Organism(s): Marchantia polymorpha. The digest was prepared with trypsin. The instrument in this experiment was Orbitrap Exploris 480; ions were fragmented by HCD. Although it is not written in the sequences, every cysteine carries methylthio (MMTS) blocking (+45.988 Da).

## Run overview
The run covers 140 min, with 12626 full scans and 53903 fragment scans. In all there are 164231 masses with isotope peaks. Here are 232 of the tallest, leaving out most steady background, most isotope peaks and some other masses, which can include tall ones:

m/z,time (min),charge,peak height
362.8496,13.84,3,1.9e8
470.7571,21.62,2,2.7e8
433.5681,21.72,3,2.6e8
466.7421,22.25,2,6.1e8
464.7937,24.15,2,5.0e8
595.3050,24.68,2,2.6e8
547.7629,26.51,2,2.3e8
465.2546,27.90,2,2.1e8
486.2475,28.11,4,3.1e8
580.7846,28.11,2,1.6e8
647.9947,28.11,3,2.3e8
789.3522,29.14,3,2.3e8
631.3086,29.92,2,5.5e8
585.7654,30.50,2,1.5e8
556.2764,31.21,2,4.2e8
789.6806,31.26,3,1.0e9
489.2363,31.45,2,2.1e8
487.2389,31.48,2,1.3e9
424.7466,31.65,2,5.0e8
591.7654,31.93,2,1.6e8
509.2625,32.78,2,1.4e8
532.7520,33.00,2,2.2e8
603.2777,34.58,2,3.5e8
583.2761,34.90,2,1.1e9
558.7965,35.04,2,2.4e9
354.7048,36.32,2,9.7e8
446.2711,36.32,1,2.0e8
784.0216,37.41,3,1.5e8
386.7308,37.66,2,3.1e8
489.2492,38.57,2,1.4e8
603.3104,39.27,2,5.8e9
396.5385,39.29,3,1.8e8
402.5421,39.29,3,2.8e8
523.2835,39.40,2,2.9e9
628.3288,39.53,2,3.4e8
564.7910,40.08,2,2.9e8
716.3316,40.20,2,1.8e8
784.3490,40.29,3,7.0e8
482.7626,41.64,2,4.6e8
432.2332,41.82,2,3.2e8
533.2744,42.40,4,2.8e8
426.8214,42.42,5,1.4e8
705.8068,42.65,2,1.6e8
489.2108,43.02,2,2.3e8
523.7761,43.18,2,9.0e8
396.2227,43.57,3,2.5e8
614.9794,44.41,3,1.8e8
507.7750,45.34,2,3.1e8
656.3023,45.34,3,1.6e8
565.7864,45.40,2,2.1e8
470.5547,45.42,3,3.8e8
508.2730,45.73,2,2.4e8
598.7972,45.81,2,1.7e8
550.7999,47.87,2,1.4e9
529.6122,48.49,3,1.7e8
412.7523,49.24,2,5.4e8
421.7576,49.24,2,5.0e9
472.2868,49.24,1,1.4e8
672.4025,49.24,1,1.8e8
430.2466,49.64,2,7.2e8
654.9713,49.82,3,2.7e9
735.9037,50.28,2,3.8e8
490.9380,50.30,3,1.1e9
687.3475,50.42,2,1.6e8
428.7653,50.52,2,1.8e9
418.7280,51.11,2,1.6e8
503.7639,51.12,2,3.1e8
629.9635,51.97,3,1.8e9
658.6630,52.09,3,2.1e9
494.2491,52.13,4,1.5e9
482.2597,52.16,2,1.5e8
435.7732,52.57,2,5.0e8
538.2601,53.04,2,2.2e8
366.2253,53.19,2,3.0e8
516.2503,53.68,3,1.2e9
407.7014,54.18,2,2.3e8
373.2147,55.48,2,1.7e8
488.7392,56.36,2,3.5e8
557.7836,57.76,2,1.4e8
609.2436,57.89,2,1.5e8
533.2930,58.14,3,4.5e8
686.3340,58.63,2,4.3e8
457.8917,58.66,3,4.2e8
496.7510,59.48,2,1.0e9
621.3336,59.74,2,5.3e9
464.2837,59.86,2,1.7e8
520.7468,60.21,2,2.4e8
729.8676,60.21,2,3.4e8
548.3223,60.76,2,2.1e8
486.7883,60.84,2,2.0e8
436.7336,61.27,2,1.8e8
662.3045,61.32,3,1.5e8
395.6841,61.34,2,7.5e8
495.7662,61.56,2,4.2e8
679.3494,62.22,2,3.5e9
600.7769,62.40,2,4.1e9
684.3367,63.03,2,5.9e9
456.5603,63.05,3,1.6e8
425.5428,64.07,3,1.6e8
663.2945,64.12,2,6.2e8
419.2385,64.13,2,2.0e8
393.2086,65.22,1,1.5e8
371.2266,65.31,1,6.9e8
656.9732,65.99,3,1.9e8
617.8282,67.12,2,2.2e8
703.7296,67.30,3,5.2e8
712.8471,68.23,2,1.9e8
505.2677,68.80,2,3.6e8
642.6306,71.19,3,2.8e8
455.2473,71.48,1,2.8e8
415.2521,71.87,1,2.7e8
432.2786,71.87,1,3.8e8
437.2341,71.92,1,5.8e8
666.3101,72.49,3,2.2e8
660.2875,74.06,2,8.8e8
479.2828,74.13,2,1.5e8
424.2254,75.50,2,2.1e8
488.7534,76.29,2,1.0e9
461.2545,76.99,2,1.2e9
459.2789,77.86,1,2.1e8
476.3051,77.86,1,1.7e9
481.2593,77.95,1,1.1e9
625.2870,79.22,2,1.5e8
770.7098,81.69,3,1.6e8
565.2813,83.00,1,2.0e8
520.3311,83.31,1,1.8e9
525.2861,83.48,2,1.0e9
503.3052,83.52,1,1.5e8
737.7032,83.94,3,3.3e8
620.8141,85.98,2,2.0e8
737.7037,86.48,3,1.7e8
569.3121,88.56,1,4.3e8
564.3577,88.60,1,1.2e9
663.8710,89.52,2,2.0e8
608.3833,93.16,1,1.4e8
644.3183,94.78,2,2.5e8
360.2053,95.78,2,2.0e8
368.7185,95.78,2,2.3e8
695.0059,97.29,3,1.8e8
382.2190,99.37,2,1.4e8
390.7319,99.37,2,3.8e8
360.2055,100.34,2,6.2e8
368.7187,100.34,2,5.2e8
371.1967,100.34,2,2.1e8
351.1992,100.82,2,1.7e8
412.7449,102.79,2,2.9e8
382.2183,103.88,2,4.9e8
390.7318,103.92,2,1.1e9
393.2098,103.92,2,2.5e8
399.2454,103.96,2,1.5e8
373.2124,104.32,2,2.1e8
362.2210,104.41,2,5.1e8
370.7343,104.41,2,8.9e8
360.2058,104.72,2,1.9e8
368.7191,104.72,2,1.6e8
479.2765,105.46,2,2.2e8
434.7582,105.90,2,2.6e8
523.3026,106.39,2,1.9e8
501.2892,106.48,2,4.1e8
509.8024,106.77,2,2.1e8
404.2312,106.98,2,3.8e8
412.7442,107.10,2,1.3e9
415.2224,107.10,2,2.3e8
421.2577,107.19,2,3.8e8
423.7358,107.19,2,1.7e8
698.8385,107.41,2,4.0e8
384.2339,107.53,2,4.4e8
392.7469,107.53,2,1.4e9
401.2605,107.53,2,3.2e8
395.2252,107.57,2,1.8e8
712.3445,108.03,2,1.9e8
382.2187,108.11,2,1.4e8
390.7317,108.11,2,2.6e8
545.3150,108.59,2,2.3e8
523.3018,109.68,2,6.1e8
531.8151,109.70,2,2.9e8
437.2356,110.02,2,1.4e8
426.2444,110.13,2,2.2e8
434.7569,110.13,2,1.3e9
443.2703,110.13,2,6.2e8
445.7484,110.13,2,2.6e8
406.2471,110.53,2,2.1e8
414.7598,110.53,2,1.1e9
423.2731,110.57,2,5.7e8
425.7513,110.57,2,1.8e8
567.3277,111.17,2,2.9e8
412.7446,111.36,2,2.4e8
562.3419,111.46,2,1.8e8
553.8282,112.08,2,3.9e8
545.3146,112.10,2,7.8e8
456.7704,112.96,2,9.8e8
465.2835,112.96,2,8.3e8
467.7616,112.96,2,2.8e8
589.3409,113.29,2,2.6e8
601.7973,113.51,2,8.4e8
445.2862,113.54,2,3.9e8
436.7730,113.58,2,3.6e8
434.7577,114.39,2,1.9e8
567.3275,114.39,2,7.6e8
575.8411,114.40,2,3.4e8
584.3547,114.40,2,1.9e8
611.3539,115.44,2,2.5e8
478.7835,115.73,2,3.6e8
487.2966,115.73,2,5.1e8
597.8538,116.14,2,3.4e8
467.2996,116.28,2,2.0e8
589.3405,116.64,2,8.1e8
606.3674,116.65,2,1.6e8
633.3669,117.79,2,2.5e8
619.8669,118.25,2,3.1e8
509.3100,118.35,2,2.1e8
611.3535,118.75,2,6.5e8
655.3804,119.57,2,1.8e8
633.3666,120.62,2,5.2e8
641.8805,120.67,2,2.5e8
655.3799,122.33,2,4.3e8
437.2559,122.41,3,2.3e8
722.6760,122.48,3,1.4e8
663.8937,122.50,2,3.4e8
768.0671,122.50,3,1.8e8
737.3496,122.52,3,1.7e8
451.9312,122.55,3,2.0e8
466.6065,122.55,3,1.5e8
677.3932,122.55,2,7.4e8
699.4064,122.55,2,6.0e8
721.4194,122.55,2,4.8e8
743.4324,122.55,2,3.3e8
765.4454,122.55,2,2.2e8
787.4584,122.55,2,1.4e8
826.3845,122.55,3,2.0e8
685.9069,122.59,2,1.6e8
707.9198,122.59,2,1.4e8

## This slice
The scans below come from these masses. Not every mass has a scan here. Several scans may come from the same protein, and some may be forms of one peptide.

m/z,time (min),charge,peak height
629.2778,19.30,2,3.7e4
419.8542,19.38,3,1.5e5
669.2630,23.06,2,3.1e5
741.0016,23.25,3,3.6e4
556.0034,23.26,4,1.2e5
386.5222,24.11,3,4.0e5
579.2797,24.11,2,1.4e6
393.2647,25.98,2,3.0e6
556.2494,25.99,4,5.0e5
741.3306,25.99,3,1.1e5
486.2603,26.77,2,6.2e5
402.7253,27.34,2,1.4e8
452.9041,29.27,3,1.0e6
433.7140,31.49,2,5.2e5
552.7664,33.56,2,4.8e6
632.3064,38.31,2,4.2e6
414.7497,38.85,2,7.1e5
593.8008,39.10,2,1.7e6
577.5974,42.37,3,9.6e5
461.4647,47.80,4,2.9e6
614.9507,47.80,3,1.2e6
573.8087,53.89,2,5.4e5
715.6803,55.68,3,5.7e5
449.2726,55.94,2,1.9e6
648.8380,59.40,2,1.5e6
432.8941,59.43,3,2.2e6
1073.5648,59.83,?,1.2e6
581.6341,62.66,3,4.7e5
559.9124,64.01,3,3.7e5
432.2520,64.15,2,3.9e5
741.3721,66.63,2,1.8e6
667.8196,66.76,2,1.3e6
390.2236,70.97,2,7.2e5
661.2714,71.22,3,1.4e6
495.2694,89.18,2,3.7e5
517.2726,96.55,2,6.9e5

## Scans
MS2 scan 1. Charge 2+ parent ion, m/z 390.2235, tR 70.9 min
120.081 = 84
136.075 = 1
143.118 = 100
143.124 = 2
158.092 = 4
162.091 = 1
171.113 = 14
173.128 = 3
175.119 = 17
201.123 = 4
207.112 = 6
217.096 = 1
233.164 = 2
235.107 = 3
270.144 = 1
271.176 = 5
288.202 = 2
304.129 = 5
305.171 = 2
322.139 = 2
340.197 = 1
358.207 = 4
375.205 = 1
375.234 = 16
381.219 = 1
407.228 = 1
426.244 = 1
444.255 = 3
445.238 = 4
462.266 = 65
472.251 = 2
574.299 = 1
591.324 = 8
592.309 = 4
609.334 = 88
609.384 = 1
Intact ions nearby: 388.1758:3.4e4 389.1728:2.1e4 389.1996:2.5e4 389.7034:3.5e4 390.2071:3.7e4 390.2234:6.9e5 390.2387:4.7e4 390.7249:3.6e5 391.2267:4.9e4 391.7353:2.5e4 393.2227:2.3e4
Proposed peptide: GLFSSLR [0.99]
From: PLAC8 family protein (Mp_5g18280, A0AAF6BJP2)
Identified fragments: 120.081 [immonium F], 143.118 [a2], 158.092 [y1-NH3], 171.113 [b2], 173.128 [int. SL-CO], 175.119 [y1], 201.123 [int. SL], 207.112 [int. FS-CO], 217.096 [int. FS-H2O], 235.107 [int. FS], 271.176 [y2-NH3], 288.202 [y2], 304.129 [int. FSS-H2O], 305.171 [y5^2], 322.139 [int. FSS], 358.207 [y3-NH3], 375.234 [y3], 381.219 [prec-H2O^2], 444.255 [y4-H2O], 445.238 [y4-NH3], 462.266 [y4], 591.324 [y5-H2O], 592.309 [y5-NH3], 609.334 [y5]

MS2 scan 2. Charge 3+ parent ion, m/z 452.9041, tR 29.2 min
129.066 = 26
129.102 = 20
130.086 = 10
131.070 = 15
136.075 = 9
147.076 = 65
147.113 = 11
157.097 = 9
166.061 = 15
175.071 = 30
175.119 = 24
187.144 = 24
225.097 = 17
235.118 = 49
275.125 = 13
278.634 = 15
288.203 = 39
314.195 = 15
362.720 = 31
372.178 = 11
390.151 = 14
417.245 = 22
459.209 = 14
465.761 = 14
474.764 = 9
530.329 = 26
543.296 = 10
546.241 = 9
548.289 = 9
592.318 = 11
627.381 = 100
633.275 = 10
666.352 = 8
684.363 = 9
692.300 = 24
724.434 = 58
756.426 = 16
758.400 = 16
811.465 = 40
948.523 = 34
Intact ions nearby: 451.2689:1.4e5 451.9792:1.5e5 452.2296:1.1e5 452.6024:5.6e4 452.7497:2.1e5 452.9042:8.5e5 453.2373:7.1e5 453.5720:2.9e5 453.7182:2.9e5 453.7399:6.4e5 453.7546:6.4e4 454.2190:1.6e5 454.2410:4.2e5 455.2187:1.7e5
Proposed peptide: SSPHHSPPLELR [0.99]
From: CASP-like protein (Mp_1g09310, A0AAF6AN83)
Identified fragments: 147.076 [a2], 175.071 [b2], 175.119 [y1], 225.097 [int. HS], 235.118 [int. PH], 275.125 [int. HH], 288.203 [y2], 314.195 [y5^2], 362.720 [y6^2], 372.178 [int. PHH], 417.245 [y3], 459.209 [int. SPHH], 465.761 [y8-H2O^2], 474.764 [y8^2], 530.329 [y4], 543.296 [y9^2], 546.241 [b5], 627.381 [y5], 633.275 [b6], 724.434 [y6], 811.465 [y7], 948.523 [y8]

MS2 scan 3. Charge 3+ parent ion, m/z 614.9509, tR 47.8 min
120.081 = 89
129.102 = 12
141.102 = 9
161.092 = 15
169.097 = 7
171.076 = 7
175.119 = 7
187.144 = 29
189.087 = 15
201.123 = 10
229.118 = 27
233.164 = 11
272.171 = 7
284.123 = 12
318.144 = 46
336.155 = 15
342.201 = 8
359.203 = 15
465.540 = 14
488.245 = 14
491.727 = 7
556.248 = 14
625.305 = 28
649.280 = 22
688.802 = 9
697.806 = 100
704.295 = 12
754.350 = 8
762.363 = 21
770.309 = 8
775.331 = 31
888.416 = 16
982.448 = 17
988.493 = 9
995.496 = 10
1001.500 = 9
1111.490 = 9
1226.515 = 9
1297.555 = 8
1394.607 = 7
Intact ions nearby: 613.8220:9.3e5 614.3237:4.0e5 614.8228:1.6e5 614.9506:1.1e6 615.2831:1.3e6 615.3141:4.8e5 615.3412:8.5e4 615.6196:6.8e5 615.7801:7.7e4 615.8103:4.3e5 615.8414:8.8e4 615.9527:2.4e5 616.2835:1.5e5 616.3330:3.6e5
Proposed peptide: TSFLPADEGYHHESPR [0.99]
From: PLAC8 family protein (Mp_5g18280, A0AAF6BJP2)
Identified fragments: 120.081 [immonium F], 141.102 [int. PA-CO], 161.092 [a2], 169.097 [int. PA], 171.076 [b2-H2O], 175.119 [y1], 189.087 [b2], 272.171 [y2], 284.123 [int. PAD], 318.144 [b3-H2O], 336.155 [b3], 359.203 [y3], 488.245 [y4], 491.727 [y8^2], 556.248 [y9^2], 625.305 [y5], 649.280 [y11^2], 688.802 [y12-H2O^2], 697.806 [y12^2], 754.350 [y13^2], 762.363 [y6], 982.448 [y8], 1111.490 [y9], 1226.515 [y10], 1297.555 [y11], 1394.607 [y12]

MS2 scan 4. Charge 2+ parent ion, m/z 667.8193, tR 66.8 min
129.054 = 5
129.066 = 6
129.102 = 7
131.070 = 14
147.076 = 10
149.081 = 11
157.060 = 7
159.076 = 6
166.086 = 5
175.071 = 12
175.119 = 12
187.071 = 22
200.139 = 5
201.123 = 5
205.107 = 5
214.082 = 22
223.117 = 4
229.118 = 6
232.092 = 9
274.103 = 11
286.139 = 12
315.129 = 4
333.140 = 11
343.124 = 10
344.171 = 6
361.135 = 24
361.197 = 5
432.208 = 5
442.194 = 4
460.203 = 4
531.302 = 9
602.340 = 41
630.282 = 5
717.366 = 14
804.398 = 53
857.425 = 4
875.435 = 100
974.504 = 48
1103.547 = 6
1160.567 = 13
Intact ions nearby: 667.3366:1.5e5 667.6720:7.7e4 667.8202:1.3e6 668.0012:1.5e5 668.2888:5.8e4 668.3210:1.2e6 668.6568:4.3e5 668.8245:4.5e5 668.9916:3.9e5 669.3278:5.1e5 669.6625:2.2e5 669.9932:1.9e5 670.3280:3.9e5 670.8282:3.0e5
Proposed peptide: SSGEVASDAGLWR [0.99]
From: RRM domain-containing protein (AXG93_2334s1040, A0A176W5K4)
Identified fragments: 129.066 [int. AG], 147.076 [a2], 157.060 [b2-H2O], 159.076 [int. AS], 175.071 [b2], 175.119 [y1], 187.071 [int. GE], 201.123 [int. EV-CO], 214.082 [b3-H2O], 229.118 [int. EV], 232.092 [b3], 274.103 [int. SGE], 286.139 [int. GEV], 333.140 [a4], 343.124 [b4-H2O], 344.171 [y2-NH3], 361.135 [b4], 361.197 [y2], 432.208 [a5], 442.194 [b5-H2O], 460.203 [b5], 531.302 [y4], 602.340 [y5], 717.366 [y6], 804.398 [y7], 857.425 [y8-H2O], 875.435 [y8], 974.504 [y9], 1103.547 [y10], 1160.567 [y11]

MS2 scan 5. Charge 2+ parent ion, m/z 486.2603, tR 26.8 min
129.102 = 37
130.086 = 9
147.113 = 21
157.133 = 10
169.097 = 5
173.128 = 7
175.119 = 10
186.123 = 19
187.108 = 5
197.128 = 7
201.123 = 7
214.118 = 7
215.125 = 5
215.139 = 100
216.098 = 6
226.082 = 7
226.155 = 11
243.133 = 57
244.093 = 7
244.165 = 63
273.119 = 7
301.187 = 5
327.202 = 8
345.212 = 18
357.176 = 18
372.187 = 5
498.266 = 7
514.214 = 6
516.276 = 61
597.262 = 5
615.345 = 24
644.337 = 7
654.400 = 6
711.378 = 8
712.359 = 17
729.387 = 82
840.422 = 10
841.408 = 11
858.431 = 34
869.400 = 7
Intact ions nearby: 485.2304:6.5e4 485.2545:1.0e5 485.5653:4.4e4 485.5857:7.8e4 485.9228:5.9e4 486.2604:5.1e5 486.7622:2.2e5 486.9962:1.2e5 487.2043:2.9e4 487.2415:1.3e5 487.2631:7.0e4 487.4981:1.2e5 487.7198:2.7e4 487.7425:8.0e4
Proposed peptide: LENVGNTPK [0.99]
From: Protein kinase domain-containing protein (AXG93_2899s1150, A0A176VE64)
Identified fragments: 129.102 [y1-H2O], 130.086 [y1-NH3], 147.113 [y1], 186.123 [int. NV-CO], 214.118 [int. NV], 215.139 [a2], 216.098 [int. NT], 226.082 [int. EN-H2O], 226.155 [y2-H2O], 243.133 [b2], 244.093 [int. EN], 244.165 [y2], 273.119 [int. GNT], 327.202 [y3-H2O], 345.212 [y3], 357.176 [b3], 372.187 [int. VGNT], 498.266 [y5-H2O], 516.276 [y5], 615.345 [y6], 711.378 [y7-H2O], 712.359 [y7-NH3], 729.387 [y7], 840.422 [y8-H2O], 841.408 [y8-NH3], 858.431 [y8]

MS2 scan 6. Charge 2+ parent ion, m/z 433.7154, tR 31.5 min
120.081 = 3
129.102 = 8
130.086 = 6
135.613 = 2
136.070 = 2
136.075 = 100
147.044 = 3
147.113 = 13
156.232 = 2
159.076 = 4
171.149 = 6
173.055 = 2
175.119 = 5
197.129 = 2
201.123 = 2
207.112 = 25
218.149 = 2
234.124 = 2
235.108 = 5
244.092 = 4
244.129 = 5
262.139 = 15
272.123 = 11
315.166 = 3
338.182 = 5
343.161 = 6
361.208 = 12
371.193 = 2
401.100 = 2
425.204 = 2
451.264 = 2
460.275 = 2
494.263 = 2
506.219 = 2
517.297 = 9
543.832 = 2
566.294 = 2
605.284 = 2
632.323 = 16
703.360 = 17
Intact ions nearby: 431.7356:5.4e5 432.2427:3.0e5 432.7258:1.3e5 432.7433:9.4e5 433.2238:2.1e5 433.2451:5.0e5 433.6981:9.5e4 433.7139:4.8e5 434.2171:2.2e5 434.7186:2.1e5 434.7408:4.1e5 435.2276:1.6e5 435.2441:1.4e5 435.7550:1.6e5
Proposed peptide: YADGVVDK [0.99]
From: Peptidase S9 prolyl oligopeptidase catalytic domain-containing protein (Mp_1g25790, A0AAF6AUA0)
Identified fragments: 129.102 [y1-H2O], 130.086 [y1-NH3], 136.075 [immonium Y], 147.113 [y1], 173.055 [int. DG], 207.112 [a2], 235.108 [b2], 244.092 [int. ADG], 244.129 [y2-H2O], 262.139 [y2], 272.123 [int. DGV], 343.161 [int. ADGV], 361.208 [y3], 371.193 [int. DGVV], 425.204 [prec-NH3^2], 460.275 [y4], 506.219 [b5], 517.297 [y5], 632.323 [y6], 703.360 [y7]

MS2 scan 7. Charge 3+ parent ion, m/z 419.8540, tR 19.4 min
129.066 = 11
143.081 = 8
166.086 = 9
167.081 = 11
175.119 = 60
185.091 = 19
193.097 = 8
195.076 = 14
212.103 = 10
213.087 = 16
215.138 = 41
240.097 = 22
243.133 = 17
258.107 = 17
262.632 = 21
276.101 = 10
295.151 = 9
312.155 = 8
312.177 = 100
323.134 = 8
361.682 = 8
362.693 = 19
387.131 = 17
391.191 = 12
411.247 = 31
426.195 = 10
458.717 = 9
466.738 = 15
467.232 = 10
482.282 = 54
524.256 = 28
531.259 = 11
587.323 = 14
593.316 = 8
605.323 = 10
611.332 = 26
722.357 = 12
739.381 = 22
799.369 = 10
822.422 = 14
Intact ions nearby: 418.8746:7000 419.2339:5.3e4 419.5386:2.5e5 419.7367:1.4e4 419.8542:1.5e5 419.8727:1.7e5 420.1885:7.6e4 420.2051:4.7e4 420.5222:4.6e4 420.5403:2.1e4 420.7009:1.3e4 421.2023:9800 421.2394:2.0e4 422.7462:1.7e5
Proposed peptide: DPVM(+15.99)STSPDHR [0.99]
From: CASP-like protein (Mp_1g09310, A0AAF6AN83)
Identified fragments: 175.119 [y1], 185.091 [a2], 195.076 [b2-H2O], 213.087 [b2], 262.632 [y4^2], 295.151 [y2-NH3], 312.155 [b3], 312.177 [y2], 524.256 [y4], 799.369 [y7]

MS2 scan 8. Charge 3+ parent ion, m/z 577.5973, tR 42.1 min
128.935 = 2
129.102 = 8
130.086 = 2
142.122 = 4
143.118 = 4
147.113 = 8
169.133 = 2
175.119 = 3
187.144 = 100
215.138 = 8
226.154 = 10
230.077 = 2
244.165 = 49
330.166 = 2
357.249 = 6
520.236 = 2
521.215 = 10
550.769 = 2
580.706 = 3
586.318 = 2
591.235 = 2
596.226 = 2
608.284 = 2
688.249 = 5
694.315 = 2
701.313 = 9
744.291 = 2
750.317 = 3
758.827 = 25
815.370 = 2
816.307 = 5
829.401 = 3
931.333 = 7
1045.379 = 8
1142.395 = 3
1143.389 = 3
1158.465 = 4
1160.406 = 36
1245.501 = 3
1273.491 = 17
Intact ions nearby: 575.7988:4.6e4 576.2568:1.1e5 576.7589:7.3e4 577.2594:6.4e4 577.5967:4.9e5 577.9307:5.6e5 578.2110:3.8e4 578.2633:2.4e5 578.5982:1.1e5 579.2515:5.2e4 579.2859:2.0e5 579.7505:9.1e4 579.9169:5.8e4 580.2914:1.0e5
Proposed peptide: TIDGEDRN(+0.98)GADNDLPK [0.98]
From: PLAC8 family protein (Mp_5g18280, A0AAF6BJP2)
Identified fragments: 129.102 [y1-H2O], 130.086 [y1-NH3], 147.113 [y1], 187.144 [a2], 215.138 [b2], 226.154 [y2-H2O], 230.077 [int. DN], 244.165 [y2], 330.166 [b3], 357.249 [y3], 550.769 [y10^2], 586.318 [y5], 608.284 [y11^2], 701.313 [y13^2], 750.317 [y14-NH3^2], 758.827 [y14^2], 815.370 [y15^2], 829.401 [y8]

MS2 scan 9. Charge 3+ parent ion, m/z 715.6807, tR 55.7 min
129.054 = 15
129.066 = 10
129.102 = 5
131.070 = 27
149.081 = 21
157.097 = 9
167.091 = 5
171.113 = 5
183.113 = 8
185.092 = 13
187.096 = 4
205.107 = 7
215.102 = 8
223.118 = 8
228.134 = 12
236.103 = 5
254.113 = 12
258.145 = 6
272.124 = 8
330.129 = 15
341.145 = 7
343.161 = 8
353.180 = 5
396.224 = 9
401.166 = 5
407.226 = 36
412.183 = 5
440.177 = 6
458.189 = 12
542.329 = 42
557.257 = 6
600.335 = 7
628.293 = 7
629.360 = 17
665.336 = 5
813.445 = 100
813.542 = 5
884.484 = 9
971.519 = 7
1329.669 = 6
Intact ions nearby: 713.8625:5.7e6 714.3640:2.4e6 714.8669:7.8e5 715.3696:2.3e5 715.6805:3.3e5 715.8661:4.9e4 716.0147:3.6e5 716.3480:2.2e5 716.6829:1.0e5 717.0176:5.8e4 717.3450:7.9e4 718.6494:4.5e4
Proposed peptide: GAVDDVASTPSSSSAPSSPGLQK [0.99]
From: Protein RESISTANCE TO PHYTOPHTHORA 1, chloroplastic (AXG93_3658s1170, A0A176VN60)
Identified fragments: 129.066 [b2], 129.102 [y1-H2O], 157.097 [int. PS-CO], 171.113 [int. AV], 185.092 [int. PS], 215.102 [int. VD], 228.134 [b3], 254.113 [int. PSS-H2O], 258.145 [y2-NH3], 272.124 [int. PSS], 330.129 [int. VDD], 343.161 [b4], 396.224 [int. PGLQ], 401.166 [int. AVDD], 407.226 [y8^2], 440.177 [b5-H2O], 458.189 [b5], 542.329 [y5], 557.257 [b6], 628.293 [b7], 629.360 [y6], 665.336 [y14^2], 813.445 [y8], 884.484 [y9], 971.519 [y10], 1329.669 [y14]

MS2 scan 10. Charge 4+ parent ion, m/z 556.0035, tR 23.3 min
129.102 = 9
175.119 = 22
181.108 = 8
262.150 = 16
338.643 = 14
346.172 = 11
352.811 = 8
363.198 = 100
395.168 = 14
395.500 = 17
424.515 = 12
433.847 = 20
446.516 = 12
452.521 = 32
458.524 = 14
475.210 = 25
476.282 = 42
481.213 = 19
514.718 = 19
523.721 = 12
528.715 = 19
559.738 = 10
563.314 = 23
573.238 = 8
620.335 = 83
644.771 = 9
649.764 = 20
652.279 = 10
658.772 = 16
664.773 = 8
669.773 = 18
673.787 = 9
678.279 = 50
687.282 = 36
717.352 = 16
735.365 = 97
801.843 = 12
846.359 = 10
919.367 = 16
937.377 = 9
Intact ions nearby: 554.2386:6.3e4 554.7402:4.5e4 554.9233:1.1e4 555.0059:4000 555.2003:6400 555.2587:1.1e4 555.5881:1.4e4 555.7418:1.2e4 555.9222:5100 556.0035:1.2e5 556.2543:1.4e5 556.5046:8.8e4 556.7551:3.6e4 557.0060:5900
Proposed peptide: ESSHSGHGSAHAGNGLDGSITSR [0.99]
From: PLAC8 family protein (Mp_5g18280, A0AAF6BJP2)
Identified fragments: 175.119 [y1], 262.150 [y2], 346.172 [y3-NH3], 363.198 [y3], 458.524 [b15^3], 476.282 [y4], 528.715 [b11-H2O^2], 563.314 [y5], 573.238 [b12^2], 620.335 [y6], 649.764 [b14-H2O^2], 658.772 [b14^2], 678.279 [b15-H2O^2], 687.282 [b15^2], 717.352 [y7-H2O], 735.365 [y7], 919.367 [b10-H2O], 937.377 [b10]

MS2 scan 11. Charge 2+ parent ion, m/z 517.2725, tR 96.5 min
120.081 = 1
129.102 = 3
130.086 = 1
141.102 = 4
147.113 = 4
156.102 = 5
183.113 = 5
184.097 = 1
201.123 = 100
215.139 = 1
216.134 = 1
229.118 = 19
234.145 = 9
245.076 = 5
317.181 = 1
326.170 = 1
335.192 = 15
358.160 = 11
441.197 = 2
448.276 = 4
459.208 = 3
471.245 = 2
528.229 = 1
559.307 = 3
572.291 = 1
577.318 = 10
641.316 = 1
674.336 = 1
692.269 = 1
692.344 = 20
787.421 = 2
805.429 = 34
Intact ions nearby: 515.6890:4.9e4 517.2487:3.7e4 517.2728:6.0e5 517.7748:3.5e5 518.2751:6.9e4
Proposed peptide: DILDELTSK [0.99]
From: RRM domain-containing protein (AXG93_2334s1040, A0A176W5K4)
Identified fragments: 129.102 [y1-H2O], 130.086 [y1-NH3], 147.113 [y1], 201.123 [a2], 215.139 [int. LT], 216.134 [y2-H2O], 229.118 [b2], 234.145 [y2], 245.076 [int. DE], 317.181 [y3-H2O], 335.192 [y3], 358.160 [int. LDE], 448.276 [y4], 459.208 [int. DELT], 471.245 [int. ILDE], 559.307 [y5-H2O], 577.318 [y5], 674.336 [y6-H2O], 692.344 [y6], 787.421 [y7-H2O], 805.429 [y7]

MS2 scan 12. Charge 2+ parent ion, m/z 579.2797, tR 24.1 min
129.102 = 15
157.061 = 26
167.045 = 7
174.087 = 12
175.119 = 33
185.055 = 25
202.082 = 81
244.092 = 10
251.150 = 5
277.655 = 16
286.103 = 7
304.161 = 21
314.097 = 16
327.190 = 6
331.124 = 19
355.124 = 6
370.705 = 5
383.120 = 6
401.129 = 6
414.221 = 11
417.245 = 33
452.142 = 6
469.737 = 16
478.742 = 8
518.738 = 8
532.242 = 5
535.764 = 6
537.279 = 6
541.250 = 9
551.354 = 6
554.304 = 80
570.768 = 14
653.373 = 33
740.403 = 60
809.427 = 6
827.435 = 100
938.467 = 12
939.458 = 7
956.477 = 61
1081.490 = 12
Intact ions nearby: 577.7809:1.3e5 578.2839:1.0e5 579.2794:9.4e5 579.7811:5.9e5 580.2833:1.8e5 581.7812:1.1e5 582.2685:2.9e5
Proposed peptide: SNESSVHLER [0.99]
From: PLAC8 family protein (Mp_5g18280, A0AAF6BJP2)
Identified fragments: 174.087 [a2], 175.119 [y1], 185.055 [b2-NH3], 202.082 [b2], 244.092 [int. NE], 251.150 [int. HL], 304.161 [y2], 314.097 [b3-NH3], 327.190 [y5^2], 331.124 [b3], 370.705 [y6^2], 401.129 [b4-NH3], 414.221 [y7^2], 417.245 [y3], 469.737 [y8-H2O^2], 478.742 [y8^2], 535.764 [y9^2], 537.279 [y4-NH3], 554.304 [y4], 570.768 [prec-NH3^2], 653.373 [y5], 740.403 [y6], 809.427 [y7-H2O], 827.435 [y7], 938.467 [y8-H2O], 939.458 [y8-NH3], 956.477 [y8]

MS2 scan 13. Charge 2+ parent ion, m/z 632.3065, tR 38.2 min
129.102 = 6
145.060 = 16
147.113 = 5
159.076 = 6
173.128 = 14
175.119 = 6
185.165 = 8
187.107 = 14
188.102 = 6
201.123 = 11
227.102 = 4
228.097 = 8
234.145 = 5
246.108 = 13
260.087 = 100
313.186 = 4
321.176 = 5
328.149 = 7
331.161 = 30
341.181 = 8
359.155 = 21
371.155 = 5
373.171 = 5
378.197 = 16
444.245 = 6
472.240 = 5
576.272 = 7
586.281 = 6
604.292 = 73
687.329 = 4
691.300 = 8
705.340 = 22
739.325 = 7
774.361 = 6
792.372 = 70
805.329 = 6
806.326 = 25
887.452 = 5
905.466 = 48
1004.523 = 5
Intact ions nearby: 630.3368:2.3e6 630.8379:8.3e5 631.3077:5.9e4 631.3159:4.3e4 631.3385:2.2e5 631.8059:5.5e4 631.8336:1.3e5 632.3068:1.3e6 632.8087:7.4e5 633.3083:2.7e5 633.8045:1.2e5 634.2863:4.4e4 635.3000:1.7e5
Proposed peptide: SGDVLSTPEGSSK [0.99]
From: PLAC8 family protein (Mp_5g18280, A0AAF6BJP2)
Identified fragments: 129.102 [y1-H2O], 145.060 [b2], 147.113 [y1], 173.128 [int. LS-CO], 201.123 [int. LS], 227.102 [int. PE], 234.145 [y2], 260.087 [b3], 321.176 [y3], 328.149 [int. TPE], 331.161 [a4], 359.155 [b4], 371.155 [int. PEGS], 378.197 [y4], 444.245 [a5], 472.240 [b5], 586.281 [y6-H2O], 604.292 [y6], 687.329 [y7-H2O], 705.340 [y7], 774.361 [y8-H2O], 792.372 [y8], 887.452 [y9-H2O], 1004.523 [y10]

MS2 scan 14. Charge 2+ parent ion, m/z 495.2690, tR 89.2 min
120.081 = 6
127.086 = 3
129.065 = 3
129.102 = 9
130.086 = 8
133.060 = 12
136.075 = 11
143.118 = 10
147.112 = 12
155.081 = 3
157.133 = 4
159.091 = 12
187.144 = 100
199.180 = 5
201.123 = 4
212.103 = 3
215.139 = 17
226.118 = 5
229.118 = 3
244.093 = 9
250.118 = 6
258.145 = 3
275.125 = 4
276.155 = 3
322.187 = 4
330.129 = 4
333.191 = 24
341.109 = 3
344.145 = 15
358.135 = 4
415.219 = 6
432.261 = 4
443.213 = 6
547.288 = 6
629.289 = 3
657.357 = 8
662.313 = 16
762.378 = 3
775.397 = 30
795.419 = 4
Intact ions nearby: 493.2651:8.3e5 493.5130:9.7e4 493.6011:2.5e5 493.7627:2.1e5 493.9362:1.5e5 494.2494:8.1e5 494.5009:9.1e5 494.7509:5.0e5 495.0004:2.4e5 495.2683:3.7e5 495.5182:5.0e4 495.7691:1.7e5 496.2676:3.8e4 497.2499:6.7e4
Proposed peptide: TLIDDVWK [0.99]
From: Succinate dehydrogenase [ubiquinone] flavoprotein subunit, mitochondrial (AXG93_4142s1350, A0A176WLL3)
Identified fragments: 129.102 [y1-H2O], 130.086 [y1-NH3], 147.112 [y1], 159.091 [immonium W], 187.144 [a2], 201.123 [int. ID-CO], 215.139 [b2], 229.118 [int. ID], 330.129 [int. DDV], 333.191 [y2], 344.145 [int. IDD], 432.261 [y3], 443.213 [int. IDDV], 547.288 [y4], 662.313 [y5], 775.397 [y6]

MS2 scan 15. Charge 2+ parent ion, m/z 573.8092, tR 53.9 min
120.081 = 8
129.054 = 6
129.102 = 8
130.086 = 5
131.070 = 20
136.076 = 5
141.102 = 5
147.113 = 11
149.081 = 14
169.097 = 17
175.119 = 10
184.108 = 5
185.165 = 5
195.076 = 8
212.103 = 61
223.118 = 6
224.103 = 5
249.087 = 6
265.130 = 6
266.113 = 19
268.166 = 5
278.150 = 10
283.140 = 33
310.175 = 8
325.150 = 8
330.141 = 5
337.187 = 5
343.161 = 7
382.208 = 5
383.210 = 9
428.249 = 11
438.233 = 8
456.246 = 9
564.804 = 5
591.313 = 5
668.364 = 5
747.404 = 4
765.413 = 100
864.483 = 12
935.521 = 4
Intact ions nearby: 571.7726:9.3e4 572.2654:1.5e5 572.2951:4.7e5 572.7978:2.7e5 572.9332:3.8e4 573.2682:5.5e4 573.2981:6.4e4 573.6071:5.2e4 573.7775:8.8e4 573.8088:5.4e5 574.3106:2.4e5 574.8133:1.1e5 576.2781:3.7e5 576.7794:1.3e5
Proposed peptide: NPAVPGSTLYK [0.99]
From: Protein RESISTANCE TO PHYTOPHTHORA 1, chloroplastic (AXG93_3658s1170, A0A176VN60)
Identified fragments: 129.102 [y1-H2O], 130.086 [y1-NH3], 136.076 [immonium Y], 141.102 [int. PA-CO], 147.113 [y1], 169.097 [int. PA], 184.108 [a2], 195.076 [b2-NH3], 212.103 [b2], 265.130 [b3-H2O], 266.113 [b3-NH3], 268.166 [int. PAV], 283.140 [b3], 310.175 [y2], 343.161 [int. PGST], 382.208 [b4], 383.210 [y7^2], 456.246 [int. PGSTL], 564.804 [prec-H2O^2], 668.364 [y6], 747.404 [y7-H2O], 765.413 [y7], 864.483 [y8], 935.521 [y9]

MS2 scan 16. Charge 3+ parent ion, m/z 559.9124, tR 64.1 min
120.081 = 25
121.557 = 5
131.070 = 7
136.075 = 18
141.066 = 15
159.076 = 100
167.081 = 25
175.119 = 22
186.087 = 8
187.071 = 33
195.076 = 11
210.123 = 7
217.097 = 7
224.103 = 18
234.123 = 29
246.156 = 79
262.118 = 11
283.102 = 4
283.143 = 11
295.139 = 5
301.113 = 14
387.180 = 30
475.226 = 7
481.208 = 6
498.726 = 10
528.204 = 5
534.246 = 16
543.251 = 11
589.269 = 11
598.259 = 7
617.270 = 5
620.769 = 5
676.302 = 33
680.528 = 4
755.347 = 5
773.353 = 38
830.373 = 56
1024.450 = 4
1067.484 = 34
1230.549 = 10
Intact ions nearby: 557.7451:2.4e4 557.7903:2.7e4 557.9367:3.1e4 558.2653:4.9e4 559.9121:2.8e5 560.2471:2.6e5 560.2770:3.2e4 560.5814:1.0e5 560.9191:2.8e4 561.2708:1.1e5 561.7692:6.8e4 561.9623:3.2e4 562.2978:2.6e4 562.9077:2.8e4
Proposed peptide: DANFYAS(-18.01)PGPSNNDAR [0.85]
From: CASP-like protein (Mp_1g09310, A0AAF6AN83)
Identified fragments: 120.081 [immonium F], 136.075 [immonium Y], 141.066 [int. AS(-18.01)], 159.076 [a2], 167.081 [int. S(-18.01)P], 175.119 [y1], 186.087 [int. AN], 187.071 [b2], 224.103 [int. S(-18.01)PG], 234.123 [int. NF-CO], 246.156 [y2], 262.118 [int. NF], 283.102 [b3-H2O], 295.139 [y5^2], 301.113 [b3], 387.180 [y7^2], 475.226 [y4], 498.726 [y10^2], 528.204 [int. PSNND], 534.246 [y11^2], 589.269 [y5], 676.302 [y6], 755.347 [y7-H2O], 773.353 [y7], 830.373 [y8], 1067.484 [y11], 1230.549 [y12]

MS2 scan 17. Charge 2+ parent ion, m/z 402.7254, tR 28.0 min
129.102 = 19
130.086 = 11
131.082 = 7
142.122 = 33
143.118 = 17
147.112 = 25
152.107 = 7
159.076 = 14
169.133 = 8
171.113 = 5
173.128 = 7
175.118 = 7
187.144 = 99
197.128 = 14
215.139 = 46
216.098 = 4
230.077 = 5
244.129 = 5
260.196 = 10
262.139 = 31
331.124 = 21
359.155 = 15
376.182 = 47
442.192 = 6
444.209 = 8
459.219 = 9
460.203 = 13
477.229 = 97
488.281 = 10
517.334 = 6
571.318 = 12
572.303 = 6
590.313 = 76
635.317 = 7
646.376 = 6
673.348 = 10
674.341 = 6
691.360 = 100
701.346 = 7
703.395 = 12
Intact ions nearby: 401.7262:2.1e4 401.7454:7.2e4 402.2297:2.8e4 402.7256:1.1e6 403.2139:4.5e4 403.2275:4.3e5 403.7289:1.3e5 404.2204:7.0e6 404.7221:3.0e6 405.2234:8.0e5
Proposed peptide: TGEASVLK [0.95]
From: C-terminal of Roc (COR) domain-containing protein (AXG93_1865s1360, A0A176WGA1)
Identified fragments: 129.102 [y1-H2O], 130.086 [y1-NH3], 131.082 [a2], 147.112 [y1], 159.076 [b2], 215.139 [y4-NH3^2], 260.196 [y2], 359.155 [b4], 517.334 [y5], 646.376 [y6], 703.395 [y7]
Probably mixed in: ITITNDK, 2+, precursor 402.73. Ions: 262.139 [y2], 376.182 [y3], 477.229 [y4], 590.313 [y5], 691.360 [y6]

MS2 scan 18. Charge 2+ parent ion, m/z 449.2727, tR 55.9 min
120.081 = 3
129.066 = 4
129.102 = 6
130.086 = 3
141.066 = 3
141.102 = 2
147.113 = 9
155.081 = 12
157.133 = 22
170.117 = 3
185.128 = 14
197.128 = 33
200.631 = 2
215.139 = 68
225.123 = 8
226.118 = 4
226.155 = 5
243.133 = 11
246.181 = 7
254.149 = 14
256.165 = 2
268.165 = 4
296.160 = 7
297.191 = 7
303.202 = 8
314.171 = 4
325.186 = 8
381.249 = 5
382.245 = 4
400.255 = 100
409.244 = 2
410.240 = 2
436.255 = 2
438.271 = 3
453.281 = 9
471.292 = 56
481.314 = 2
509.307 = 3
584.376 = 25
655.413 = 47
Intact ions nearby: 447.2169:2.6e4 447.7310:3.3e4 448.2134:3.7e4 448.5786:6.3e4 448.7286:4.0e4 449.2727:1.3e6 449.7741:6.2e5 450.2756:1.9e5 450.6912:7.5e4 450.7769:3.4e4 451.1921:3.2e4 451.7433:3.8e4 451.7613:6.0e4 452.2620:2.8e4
Proposed peptide: ELALAPGVK [0.99]
From: Protein phosphatase (AXG93_2175s1520, A0A176W658)
Identified fragments: 129.102 [y1-H2O], 130.086 [y1-NH3], 147.113 [y1], 155.081 [int. PG], 157.133 [int. LA-CO], 185.128 [int. LA], 200.631 [y4^2], 215.139 [a2], 225.123 [b2-H2O], 226.118 [int. APG], 243.133 [b2], 246.181 [y2], 254.149 [int. PGV], 256.165 [int. ALA], 296.160 [b3-H2O], 303.202 [y3], 314.171 [b3], 325.186 [int. APGV], 382.245 [y4-H2O], 400.255 [y4], 409.244 [b4-H2O], 471.292 [y5], 584.376 [y6], 655.413 [y7]

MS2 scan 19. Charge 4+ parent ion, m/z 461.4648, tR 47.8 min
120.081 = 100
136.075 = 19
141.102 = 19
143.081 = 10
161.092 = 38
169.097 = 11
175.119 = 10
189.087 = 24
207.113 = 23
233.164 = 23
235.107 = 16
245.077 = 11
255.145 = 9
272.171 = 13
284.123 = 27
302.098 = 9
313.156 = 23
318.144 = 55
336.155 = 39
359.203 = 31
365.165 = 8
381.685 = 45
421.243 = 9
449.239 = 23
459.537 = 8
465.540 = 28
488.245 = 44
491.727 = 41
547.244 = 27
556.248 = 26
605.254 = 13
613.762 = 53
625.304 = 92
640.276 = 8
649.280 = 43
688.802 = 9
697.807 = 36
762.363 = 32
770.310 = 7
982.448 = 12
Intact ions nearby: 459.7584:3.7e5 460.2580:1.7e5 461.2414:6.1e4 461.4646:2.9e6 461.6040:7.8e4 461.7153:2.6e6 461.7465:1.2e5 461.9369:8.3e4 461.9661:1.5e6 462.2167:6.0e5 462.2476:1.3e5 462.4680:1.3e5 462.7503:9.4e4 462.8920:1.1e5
Same neutral mass as scan 3, at another charge and at about the same time. The peaks in common include that scan's y4, y5, y6, y8, y8^2, y9^2, y11^2 and y12^2.
Proposed peptide: TSFLPADEGYHHESPR [0.99]
From: PLAC8 family protein (Mp_5g18280, A0AAF6BJP2)
Identified fragments: 120.081 [immonium F], 136.075 [immonium Y], 141.102 [int. PA-CO], 161.092 [a2], 169.097 [int. PA], 175.119 [y1], 189.087 [b2], 207.113 [int. SF-CO], 235.107 [int. SF], 245.077 [int. DE], 255.145 [y2-NH3], 272.171 [y2], 284.123 [int. PAD], 302.098 [int. DEG], 313.156 [y5^2], 318.144 [b3-H2O], 336.155 [b3], 359.203 [y3], 381.685 [y6^2], 421.243 [a4], 449.239 [b4], 465.540 [y12^3], 488.245 [y4], 491.727 [y8^2], 547.244 [y9-H2O^2], 556.248 [y9^2], 605.254 [y10-NH3^2], 613.762 [y10^2], 625.304 [y5], 640.276 [y11-H2O^2], 649.280 [y11^2], 688.802 [y12-H2O^2], 697.807 [y12^2], 762.363 [y6], 982.448 [y8]

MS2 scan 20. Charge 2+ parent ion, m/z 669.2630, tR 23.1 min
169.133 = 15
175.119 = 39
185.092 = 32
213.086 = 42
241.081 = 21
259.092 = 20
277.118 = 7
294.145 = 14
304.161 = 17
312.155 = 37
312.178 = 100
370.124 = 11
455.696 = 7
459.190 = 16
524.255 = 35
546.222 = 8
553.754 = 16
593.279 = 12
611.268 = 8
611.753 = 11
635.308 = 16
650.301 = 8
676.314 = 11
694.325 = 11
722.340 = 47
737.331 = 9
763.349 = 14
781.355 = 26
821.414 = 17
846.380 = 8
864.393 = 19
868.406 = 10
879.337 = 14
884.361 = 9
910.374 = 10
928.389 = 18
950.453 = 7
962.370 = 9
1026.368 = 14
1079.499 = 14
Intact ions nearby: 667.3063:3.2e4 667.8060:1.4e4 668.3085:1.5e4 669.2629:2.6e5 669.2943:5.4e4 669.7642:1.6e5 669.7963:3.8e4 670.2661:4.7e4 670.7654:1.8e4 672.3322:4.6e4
Compared with scan 7, the neutral mass is about 79.97 Da heavier. The peaks in common include scan 7's b2, b3, y1, y2 and y4. Shifted by that mass: that scan's y7 to 879.337.
Proposed peptide: DPVM(+15.99)STS(+79.97)PDHR [0.98]
From: CASP-like protein (Mp_1g09310, A0AAF6AN83)
Identified fragments: 175.119 [y1], 185.092 [a2], 213.086 [b2], 294.145 [b3-H2O], 312.155 [b3], 312.178 [y2], 459.190 [b4], 524.255 [y4], 546.222 [b5], 593.279 [y5-H3PO4], 611.753 [y10^2], 694.325 [y6-H3PO4], 781.355 [y7-H3PO4], 879.337 [y7], 962.370 [y8-CH4SO]

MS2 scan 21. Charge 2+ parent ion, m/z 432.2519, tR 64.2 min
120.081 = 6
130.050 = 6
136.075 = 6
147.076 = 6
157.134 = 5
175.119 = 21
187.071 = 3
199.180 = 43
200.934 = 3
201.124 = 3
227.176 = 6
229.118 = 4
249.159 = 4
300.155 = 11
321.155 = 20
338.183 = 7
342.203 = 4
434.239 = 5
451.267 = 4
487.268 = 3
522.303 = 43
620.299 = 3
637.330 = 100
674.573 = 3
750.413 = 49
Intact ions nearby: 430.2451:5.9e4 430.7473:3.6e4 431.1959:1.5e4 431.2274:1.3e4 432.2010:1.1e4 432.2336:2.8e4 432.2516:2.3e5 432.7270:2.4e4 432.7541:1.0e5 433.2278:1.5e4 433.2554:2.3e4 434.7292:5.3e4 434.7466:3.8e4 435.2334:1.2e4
Proposed peptide: EVLALYR [0.85]
From: Complex 1 LYR protein domain-containing protein (AXG93_4804s1140, A0A176VM34)
Identified fragments: 136.075 [immonium Y], 175.119 [y1], 201.124 [a2], 229.118 [b2], 321.155 [y2-NH3], 338.183 [y2], 342.203 [b3], 434.239 [y3-NH3], 451.267 [y3], 522.303 [y4]

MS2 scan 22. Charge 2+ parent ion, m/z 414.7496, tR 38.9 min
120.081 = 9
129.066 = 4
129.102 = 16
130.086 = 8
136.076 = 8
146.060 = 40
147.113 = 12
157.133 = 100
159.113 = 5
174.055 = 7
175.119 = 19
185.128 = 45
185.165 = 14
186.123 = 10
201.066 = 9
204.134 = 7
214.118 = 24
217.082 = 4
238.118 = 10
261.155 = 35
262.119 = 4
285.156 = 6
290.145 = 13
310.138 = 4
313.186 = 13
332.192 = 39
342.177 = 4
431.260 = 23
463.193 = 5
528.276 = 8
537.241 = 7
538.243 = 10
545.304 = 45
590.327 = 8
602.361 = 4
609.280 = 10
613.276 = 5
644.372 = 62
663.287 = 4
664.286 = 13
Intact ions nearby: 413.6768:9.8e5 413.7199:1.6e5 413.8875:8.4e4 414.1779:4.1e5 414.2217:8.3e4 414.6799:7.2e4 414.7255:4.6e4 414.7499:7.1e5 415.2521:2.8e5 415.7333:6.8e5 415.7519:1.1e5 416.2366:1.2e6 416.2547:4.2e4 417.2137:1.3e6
Proposed peptide: ALVNVAGGK [0.99]
From: Uncharacterized protein (AXG93_2601s1110, A0A176VV60)
Identified fragments: 129.066 [int. AG], 129.102 [y1-H2O], 130.086 [y1-NH3], 147.113 [y1], 157.133 [a2], 185.128 [b2], 186.123 [y2-H2O], 204.134 [y2], 214.118 [int. VN], 261.155 [y3], 285.156 [int. NVA], 313.186 [int. VNV], 332.192 [y4], 342.177 [int. NVAG], 431.260 [y5], 528.276 [y6-NH3], 545.304 [y6], 644.372 [y7]

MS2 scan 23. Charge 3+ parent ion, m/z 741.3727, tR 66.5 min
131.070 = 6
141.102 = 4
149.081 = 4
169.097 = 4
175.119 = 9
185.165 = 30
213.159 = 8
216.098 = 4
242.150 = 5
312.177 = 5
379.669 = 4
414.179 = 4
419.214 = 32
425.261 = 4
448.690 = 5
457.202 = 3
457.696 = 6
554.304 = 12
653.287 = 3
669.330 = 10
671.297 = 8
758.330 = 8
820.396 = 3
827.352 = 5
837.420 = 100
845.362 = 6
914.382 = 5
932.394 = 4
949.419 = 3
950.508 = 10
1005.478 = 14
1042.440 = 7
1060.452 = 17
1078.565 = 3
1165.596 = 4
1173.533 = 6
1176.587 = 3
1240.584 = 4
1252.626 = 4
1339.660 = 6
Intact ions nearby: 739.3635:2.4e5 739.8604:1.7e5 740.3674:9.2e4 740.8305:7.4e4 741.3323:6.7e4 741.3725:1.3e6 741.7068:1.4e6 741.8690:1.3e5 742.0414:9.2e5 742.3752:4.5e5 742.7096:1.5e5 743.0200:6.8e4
Proposed peptide: VIPN(+0.98)GNSSLSSSQLPADEIHR [0.80]; else VIPNGN(+0.98)SSLSSSQLPADEIHR [0.15]
Too few site-determining ions to place the modification firmly.
From: PLAC8 family protein (Mp_5g18280, A0AAF6BJP2)
Identified fragments (best match): 141.102 [int. PA-CO], 169.097 [int. PA], 175.119 [y1], 185.165 [a2], 213.159 [b2], 216.098 [int. SQ], 242.150 [int. QL], 312.177 [y2], 419.214 [y7^2], 425.261 [y3], 554.304 [y4], 669.330 [y5], 820.396 [y7-NH3], 837.420 [y7], 950.508 [y8], 1005.478 [y19^2], 1078.565 [y9], 1165.596 [y10], 1252.626 [y11], 1339.660 [y12]

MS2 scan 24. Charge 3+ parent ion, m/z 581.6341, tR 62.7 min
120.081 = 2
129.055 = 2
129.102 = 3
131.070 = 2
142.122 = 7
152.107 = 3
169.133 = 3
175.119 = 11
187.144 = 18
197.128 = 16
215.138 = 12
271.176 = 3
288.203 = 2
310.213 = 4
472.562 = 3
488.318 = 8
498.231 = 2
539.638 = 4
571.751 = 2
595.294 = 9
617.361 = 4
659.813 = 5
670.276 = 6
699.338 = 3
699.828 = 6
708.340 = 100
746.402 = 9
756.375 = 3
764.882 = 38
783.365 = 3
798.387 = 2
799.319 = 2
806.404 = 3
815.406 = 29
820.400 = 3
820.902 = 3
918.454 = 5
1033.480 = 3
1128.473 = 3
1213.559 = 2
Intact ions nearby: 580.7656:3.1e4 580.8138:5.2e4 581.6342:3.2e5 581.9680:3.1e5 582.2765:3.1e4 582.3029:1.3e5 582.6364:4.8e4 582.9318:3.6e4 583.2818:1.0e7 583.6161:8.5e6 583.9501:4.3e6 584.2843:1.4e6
Proposed peptide: LTLPERDGDEETVIR [0.99]
From: CUE domain-containing protein (AXG93_1420s1070, A0A176VWQ8)
Identified fragments: 175.119 [y1], 187.144 [a2], 197.128 [b2-H2O], 215.138 [b2], 271.176 [y2-NH3], 288.203 [y2], 310.213 [b3-H2O], 472.562 [y12^3], 488.318 [y4], 498.231 [int. PERD], 595.294 [y10^2], 617.361 [y5], 659.813 [y11^2], 670.276 [int. PERDGD], 699.338 [y12-H2O^2], 699.828 [y12-NH3^2], 708.340 [y12^2], 746.402 [y6], 756.375 [y13-NH3^2], 764.882 [y13^2], 806.404 [y14-H2O^2], 815.406 [y14^2], 918.454 [y8], 1033.480 [y9]

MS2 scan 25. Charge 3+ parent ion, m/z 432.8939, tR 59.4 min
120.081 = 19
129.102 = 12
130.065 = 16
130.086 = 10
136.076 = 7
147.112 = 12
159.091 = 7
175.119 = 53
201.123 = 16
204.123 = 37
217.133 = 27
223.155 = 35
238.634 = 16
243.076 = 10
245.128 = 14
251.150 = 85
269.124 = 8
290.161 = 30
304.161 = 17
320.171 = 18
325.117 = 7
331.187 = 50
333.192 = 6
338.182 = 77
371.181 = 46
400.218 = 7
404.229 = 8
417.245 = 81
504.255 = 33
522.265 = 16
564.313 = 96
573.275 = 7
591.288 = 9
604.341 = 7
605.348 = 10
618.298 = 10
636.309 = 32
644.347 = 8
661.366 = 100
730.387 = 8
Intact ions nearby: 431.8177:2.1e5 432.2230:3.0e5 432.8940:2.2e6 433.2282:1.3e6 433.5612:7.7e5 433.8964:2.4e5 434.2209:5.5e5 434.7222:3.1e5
Proposed peptide: HLSPSNPFLER [0.99]
From: PLAC8 family protein (Mp_5g18280, A0AAF6BJP2)
Identified fragments: 120.081 [immonium F], 175.119 [y1], 201.123 [int. LS], 217.133 [int. PF-CO], 223.155 [a2], 245.128 [int. PF], 251.150 [b2], 304.161 [y2], 320.171 [b3-H2O], 331.187 [y5^2], 338.182 [b3], 400.218 [y3-NH3], 417.245 [y3], 504.255 [b5-H2O], 522.265 [b5], 564.313 [y4], 618.298 [b6-H2O], 636.309 [b6], 661.366 [y5]

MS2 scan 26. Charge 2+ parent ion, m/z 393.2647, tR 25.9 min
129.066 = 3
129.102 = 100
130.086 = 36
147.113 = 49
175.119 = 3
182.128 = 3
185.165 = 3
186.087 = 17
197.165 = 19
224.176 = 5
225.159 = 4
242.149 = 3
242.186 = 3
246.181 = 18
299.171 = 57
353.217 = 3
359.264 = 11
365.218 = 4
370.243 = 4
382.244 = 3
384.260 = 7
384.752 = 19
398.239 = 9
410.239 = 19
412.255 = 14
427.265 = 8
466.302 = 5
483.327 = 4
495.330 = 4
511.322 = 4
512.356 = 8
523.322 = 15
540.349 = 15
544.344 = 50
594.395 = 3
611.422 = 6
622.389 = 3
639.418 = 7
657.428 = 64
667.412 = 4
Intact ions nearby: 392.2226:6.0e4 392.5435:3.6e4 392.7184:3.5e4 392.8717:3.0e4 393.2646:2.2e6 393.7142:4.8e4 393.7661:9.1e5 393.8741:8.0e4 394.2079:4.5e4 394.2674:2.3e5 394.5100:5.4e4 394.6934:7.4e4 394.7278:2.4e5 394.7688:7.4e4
Proposed peptide: KLGQLVK [0.75]
Identified fragments: 129.102 [y1-H2O], 130.086 [y1-NH3], 147.113 [y1], 186.087 [int. GQ], 224.176 [b2-H2O], 225.159 [b2-NH3], 242.149 [int. QL], 242.186 [b2], 246.181 [y2], 299.171 [int. LGQ], 359.264 [y3], 384.260 [prec-H2O^2], 384.752 [prec-NH3^2], 398.239 [int. GQLV], 410.239 [b4-NH3], 412.255 [int. LGQL], 427.265 [b4], 512.356 [a5], 523.322 [b5-NH3], 540.349 [b5], 544.344 [y5], 611.422 [a6], 622.389 [b6-NH3], 639.418 [b6], 657.428 [y6]

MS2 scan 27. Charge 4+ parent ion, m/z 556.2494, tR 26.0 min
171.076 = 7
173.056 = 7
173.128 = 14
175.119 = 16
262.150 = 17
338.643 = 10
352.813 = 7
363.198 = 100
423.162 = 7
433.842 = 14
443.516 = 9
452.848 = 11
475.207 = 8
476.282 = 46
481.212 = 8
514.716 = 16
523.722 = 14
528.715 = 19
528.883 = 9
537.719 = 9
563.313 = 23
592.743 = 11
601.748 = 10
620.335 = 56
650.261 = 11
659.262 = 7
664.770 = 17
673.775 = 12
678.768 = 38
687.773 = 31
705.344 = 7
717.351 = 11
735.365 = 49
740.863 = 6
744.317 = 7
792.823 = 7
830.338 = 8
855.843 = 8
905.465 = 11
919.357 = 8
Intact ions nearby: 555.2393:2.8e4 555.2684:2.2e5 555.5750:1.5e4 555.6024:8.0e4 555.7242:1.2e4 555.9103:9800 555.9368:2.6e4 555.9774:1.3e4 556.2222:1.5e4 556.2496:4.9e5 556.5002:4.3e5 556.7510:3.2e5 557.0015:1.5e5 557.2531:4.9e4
Compared with scan 10, this peptide measures about 0.98 Da heavier. Shared peaks include scan 10's y1, y2, y3, y4, y5, y6 and y7. Moved by the same mass, divided by the ion's charge: that scan's b14^2 to 659.262, b15^2 to 687.773.
Proposed peptide: ESSHSGHGSAHAGN(+0.98)GLDGSITSR [0.98]
From: PLAC8 family protein (Mp_5g18280, A0AAF6BJP2)
Identified fragments: 173.056 [int. GN(+0.98)], 175.119 [y1], 262.150 [y2], 363.198 [y3], 423.162 [b4-H2O], 476.282 [y4], 528.715 [b11-H2O^2], 537.719 [b11^2], 563.313 [y5], 592.743 [b13-H2O^2], 601.748 [b13^2], 620.335 [y6], 650.261 [b14-H2O^2], 659.262 [b14^2], 678.768 [b15-H2O^2], 687.773 [b15^2], 717.351 [y7-H2O], 735.365 [y7], 744.317 [b16^2], 792.823 [b17-H2O^2], 830.338 [b18^2], 905.465 [y9], 919.357 [b10-H2O]

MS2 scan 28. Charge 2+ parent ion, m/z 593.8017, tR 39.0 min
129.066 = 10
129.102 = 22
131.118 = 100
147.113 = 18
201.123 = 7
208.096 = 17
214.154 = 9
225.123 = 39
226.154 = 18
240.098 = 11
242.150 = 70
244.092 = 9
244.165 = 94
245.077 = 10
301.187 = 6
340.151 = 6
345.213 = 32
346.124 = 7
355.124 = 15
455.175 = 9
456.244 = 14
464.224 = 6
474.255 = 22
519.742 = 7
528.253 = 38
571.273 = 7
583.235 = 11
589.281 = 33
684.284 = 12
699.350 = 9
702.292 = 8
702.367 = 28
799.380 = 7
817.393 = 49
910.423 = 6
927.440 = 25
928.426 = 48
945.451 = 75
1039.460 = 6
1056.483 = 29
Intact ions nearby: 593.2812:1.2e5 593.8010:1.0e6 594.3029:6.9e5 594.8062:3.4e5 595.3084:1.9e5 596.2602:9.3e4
Proposed peptide: LQQDLDETPK [0.99]
From: Tubby C-terminal domain-containing protein (Mp_6g04510, A0AAF6BNH0)
Identified fragments: 129.102 [y1-H2O], 147.113 [y1], 214.154 [a2], 225.123 [b2-NH3], 226.154 [y2-H2O], 242.150 [b2], 244.092 [int. QD], 244.165 [y2], 245.077 [int. DE], 345.213 [y3], 346.124 [int. DET], 456.244 [y4-H2O], 464.224 [y8-H2O^2], 474.255 [y4], 528.253 [y9-H2O^2], 571.273 [y5-H2O], 589.281 [y5], 702.367 [y6], 799.380 [y7-H2O], 817.393 [y7], 927.440 [y8-H2O], 928.426 [y8-NH3], 945.451 [y8], 1056.483 [y9-NH3]

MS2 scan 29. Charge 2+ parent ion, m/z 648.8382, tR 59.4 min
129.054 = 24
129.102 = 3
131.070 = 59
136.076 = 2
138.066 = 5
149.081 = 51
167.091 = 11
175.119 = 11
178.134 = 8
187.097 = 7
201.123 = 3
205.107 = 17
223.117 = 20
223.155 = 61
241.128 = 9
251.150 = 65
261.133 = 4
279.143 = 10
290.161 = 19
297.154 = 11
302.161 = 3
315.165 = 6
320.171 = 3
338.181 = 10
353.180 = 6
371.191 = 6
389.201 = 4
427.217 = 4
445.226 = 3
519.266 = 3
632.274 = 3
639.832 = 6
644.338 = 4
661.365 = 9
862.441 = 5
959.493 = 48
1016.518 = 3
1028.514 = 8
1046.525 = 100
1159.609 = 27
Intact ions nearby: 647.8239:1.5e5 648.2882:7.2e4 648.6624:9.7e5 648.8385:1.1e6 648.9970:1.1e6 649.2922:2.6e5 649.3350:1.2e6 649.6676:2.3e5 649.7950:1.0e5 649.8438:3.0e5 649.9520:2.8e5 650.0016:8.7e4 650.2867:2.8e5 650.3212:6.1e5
Same neutral mass as scan 25, in a different charge state and at about the same time. Recurring here: that scan's b2, b3, y1 and y5.
Proposed peptide: HLSPSNPFLER [0.99]
From: PLAC8 family protein (Mp_5g18280, A0AAF6BJP2)
Identified fragments: 175.119 [y1], 201.123 [int. LS], 223.155 [a2], 251.150 [b2], 320.171 [b3-H2O], 338.181 [b3], 639.832 [prec-H2O^2], 644.338 [y5-NH3], 661.365 [y5], 862.441 [y7], 959.493 [y8], 1028.514 [y9-H2O], 1046.525 [y9], 1159.609 [y10]

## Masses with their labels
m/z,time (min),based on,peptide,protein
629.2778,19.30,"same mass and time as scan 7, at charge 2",DPVM(+15.99)STSPDHR,CASP-like protein (A0AAF6AN83)
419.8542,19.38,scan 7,DPVM(+15.99)STSPDHR,CASP-like protein (A0AAF6AN83)
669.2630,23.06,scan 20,DPVM(+15.99)STS(+79.97)PDHR,CASP-like protein (A0AAF6AN83)
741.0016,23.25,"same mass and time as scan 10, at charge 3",ESSHSGHGSAHAGNGLDGSITSR,PLAC8 family protein (A0AAF6BJP2)
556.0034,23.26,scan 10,ESSHSGHGSAHAGNGLDGSITSR,PLAC8 family protein (A0AAF6BJP2)
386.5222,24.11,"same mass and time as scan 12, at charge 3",SNESSVHLER,PLAC8 family protein (A0AAF6BJP2)
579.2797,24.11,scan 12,SNESSVHLER,PLAC8 family protein (A0AAF6BJP2)
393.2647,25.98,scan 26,KLGQLVK (uncertain),-
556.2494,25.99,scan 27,ESSHSGHGSAHAGN(+0.98)GLDGSITSR,PLAC8 family protein (A0AAF6BJP2)
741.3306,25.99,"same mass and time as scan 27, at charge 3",ESSHSGHGSAHAGN(+0.98)GLDGSITSR,PLAC8 family protein (A0AAF6BJP2)
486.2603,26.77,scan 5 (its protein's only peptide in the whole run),LENVGNTPK,Protein kinase domain-containing protein (A0A176VE64) (rests on one peptide)
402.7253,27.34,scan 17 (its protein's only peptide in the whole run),TGEASVLK,C-terminal of Roc (COR) domain-containing protein (A0A176WGA1) (rests on one peptide)
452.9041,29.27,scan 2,SSPHHSPPLELR,CASP-like protein (A0AAF6AN83)
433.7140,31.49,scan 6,YADGVVDK,Peptidase S9 prolyl oligopeptidase catalytic domain-containing protein (A0AAF6AUA0)
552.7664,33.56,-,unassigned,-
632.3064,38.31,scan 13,SGDVLSTPEGSSK,PLAC8 family protein (A0AAF6BJP2)
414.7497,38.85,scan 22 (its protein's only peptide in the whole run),ALVNVAGGK,Uncharacterized protein (A0A176VV60) (rests on one peptide)
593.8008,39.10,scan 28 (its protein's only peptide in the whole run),LQQDLDETPK,Tubby C-terminal domain-containing protein (A0AAF6BNH0) (rests on one peptide)
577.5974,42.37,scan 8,TIDGEDRN(+0.98)GADNDLPK,PLAC8 family protein (A0AAF6BJP2)
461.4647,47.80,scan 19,TSFLPADEGYHHESPR,PLAC8 family protein (A0AAF6BJP2)
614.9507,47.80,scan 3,TSFLPADEGYHHESPR,PLAC8 family protein (A0AAF6BJP2)
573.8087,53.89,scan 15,NPAVPGSTLYK,"Protein RESISTANCE TO PHYTOPHTHORA 1, chloroplastic (A0A176VN60)"
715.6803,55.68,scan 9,GAVDDVASTPSSSSAPSSPGLQK,"Protein RESISTANCE TO PHYTOPHTHORA 1, chloroplastic (A0A176VN60)"
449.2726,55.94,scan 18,ELALAPGVK,Protein phosphatase (A0A176W658)
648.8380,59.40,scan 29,HLSPSNPFLER,PLAC8 family protein (A0AAF6BJP2)
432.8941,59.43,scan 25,HLSPSNPFLER,PLAC8 family protein (A0AAF6BJP2)
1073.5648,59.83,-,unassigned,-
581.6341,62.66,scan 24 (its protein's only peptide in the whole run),LTLPERDGDEETVIR,CUE domain-containing protein (A0A176VWQ8) (rests on one peptide)
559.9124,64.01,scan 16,DANFYAS(-18.01)PGPSNNDAR,CASP-like protein (A0AAF6AN83)
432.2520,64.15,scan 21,EVLALYR,Complex 1 LYR protein domain-containing protein (A0A176VM34)
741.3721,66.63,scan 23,VIPN(+0.98)GNSSLSSSQLPADEIHR (site uncertain),PLAC8 family protein (A0AAF6BJP2)
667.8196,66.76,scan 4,SSGEVASDAGLWR,RRM domain-containing protein (A0A176W5K4)
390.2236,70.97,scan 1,GLFSSLR,PLAC8 family protein (A0AAF6BJP2)
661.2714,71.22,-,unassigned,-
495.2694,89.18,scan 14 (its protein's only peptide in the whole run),TLIDDVWK,"Succinate dehydrogenase [ubiquinone] flavoprotein subunit, mitochondrial (A0A176WLL3) (rests on one peptide)"
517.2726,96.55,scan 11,DILDELTSK,RRM domain-containing protein (A0A176W5K4)

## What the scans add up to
- Scans 1, 3, 8, 10, 12, 13, 19, 23, 25, 27 and 29: 8 peptides of PLAC8 family protein (Mp_5g18280, A0AAF6BJP2). These scans cover residues 2-17, 25-31, 34-46, 597-619, 633-642, 700-715, 727-737 and 739-759 of its 879 residues.
- Scans 2, 7, 16 and 20: 3 peptides of CASP-like protein (Mp_1g09310, A0AAF6AN83). These scans cover residues 23-33, 40-51 and 168-183 of its 394 residues.
- Scans 4 and 11: 2 peptides of RRM domain-containing protein (AXG93_2334s1040, A0A176W5K4). These scans cover residues 136-144 and 225-237 of its 686 residues.
- Scans 9 and 15: 2 peptides of Protein RESISTANCE TO PHYTOPHTHORA 1, chloroplastic (AXG93_3658s1170, A0A176VN60). These scans cover residues 97-119 and 142-152 of its 262 residues.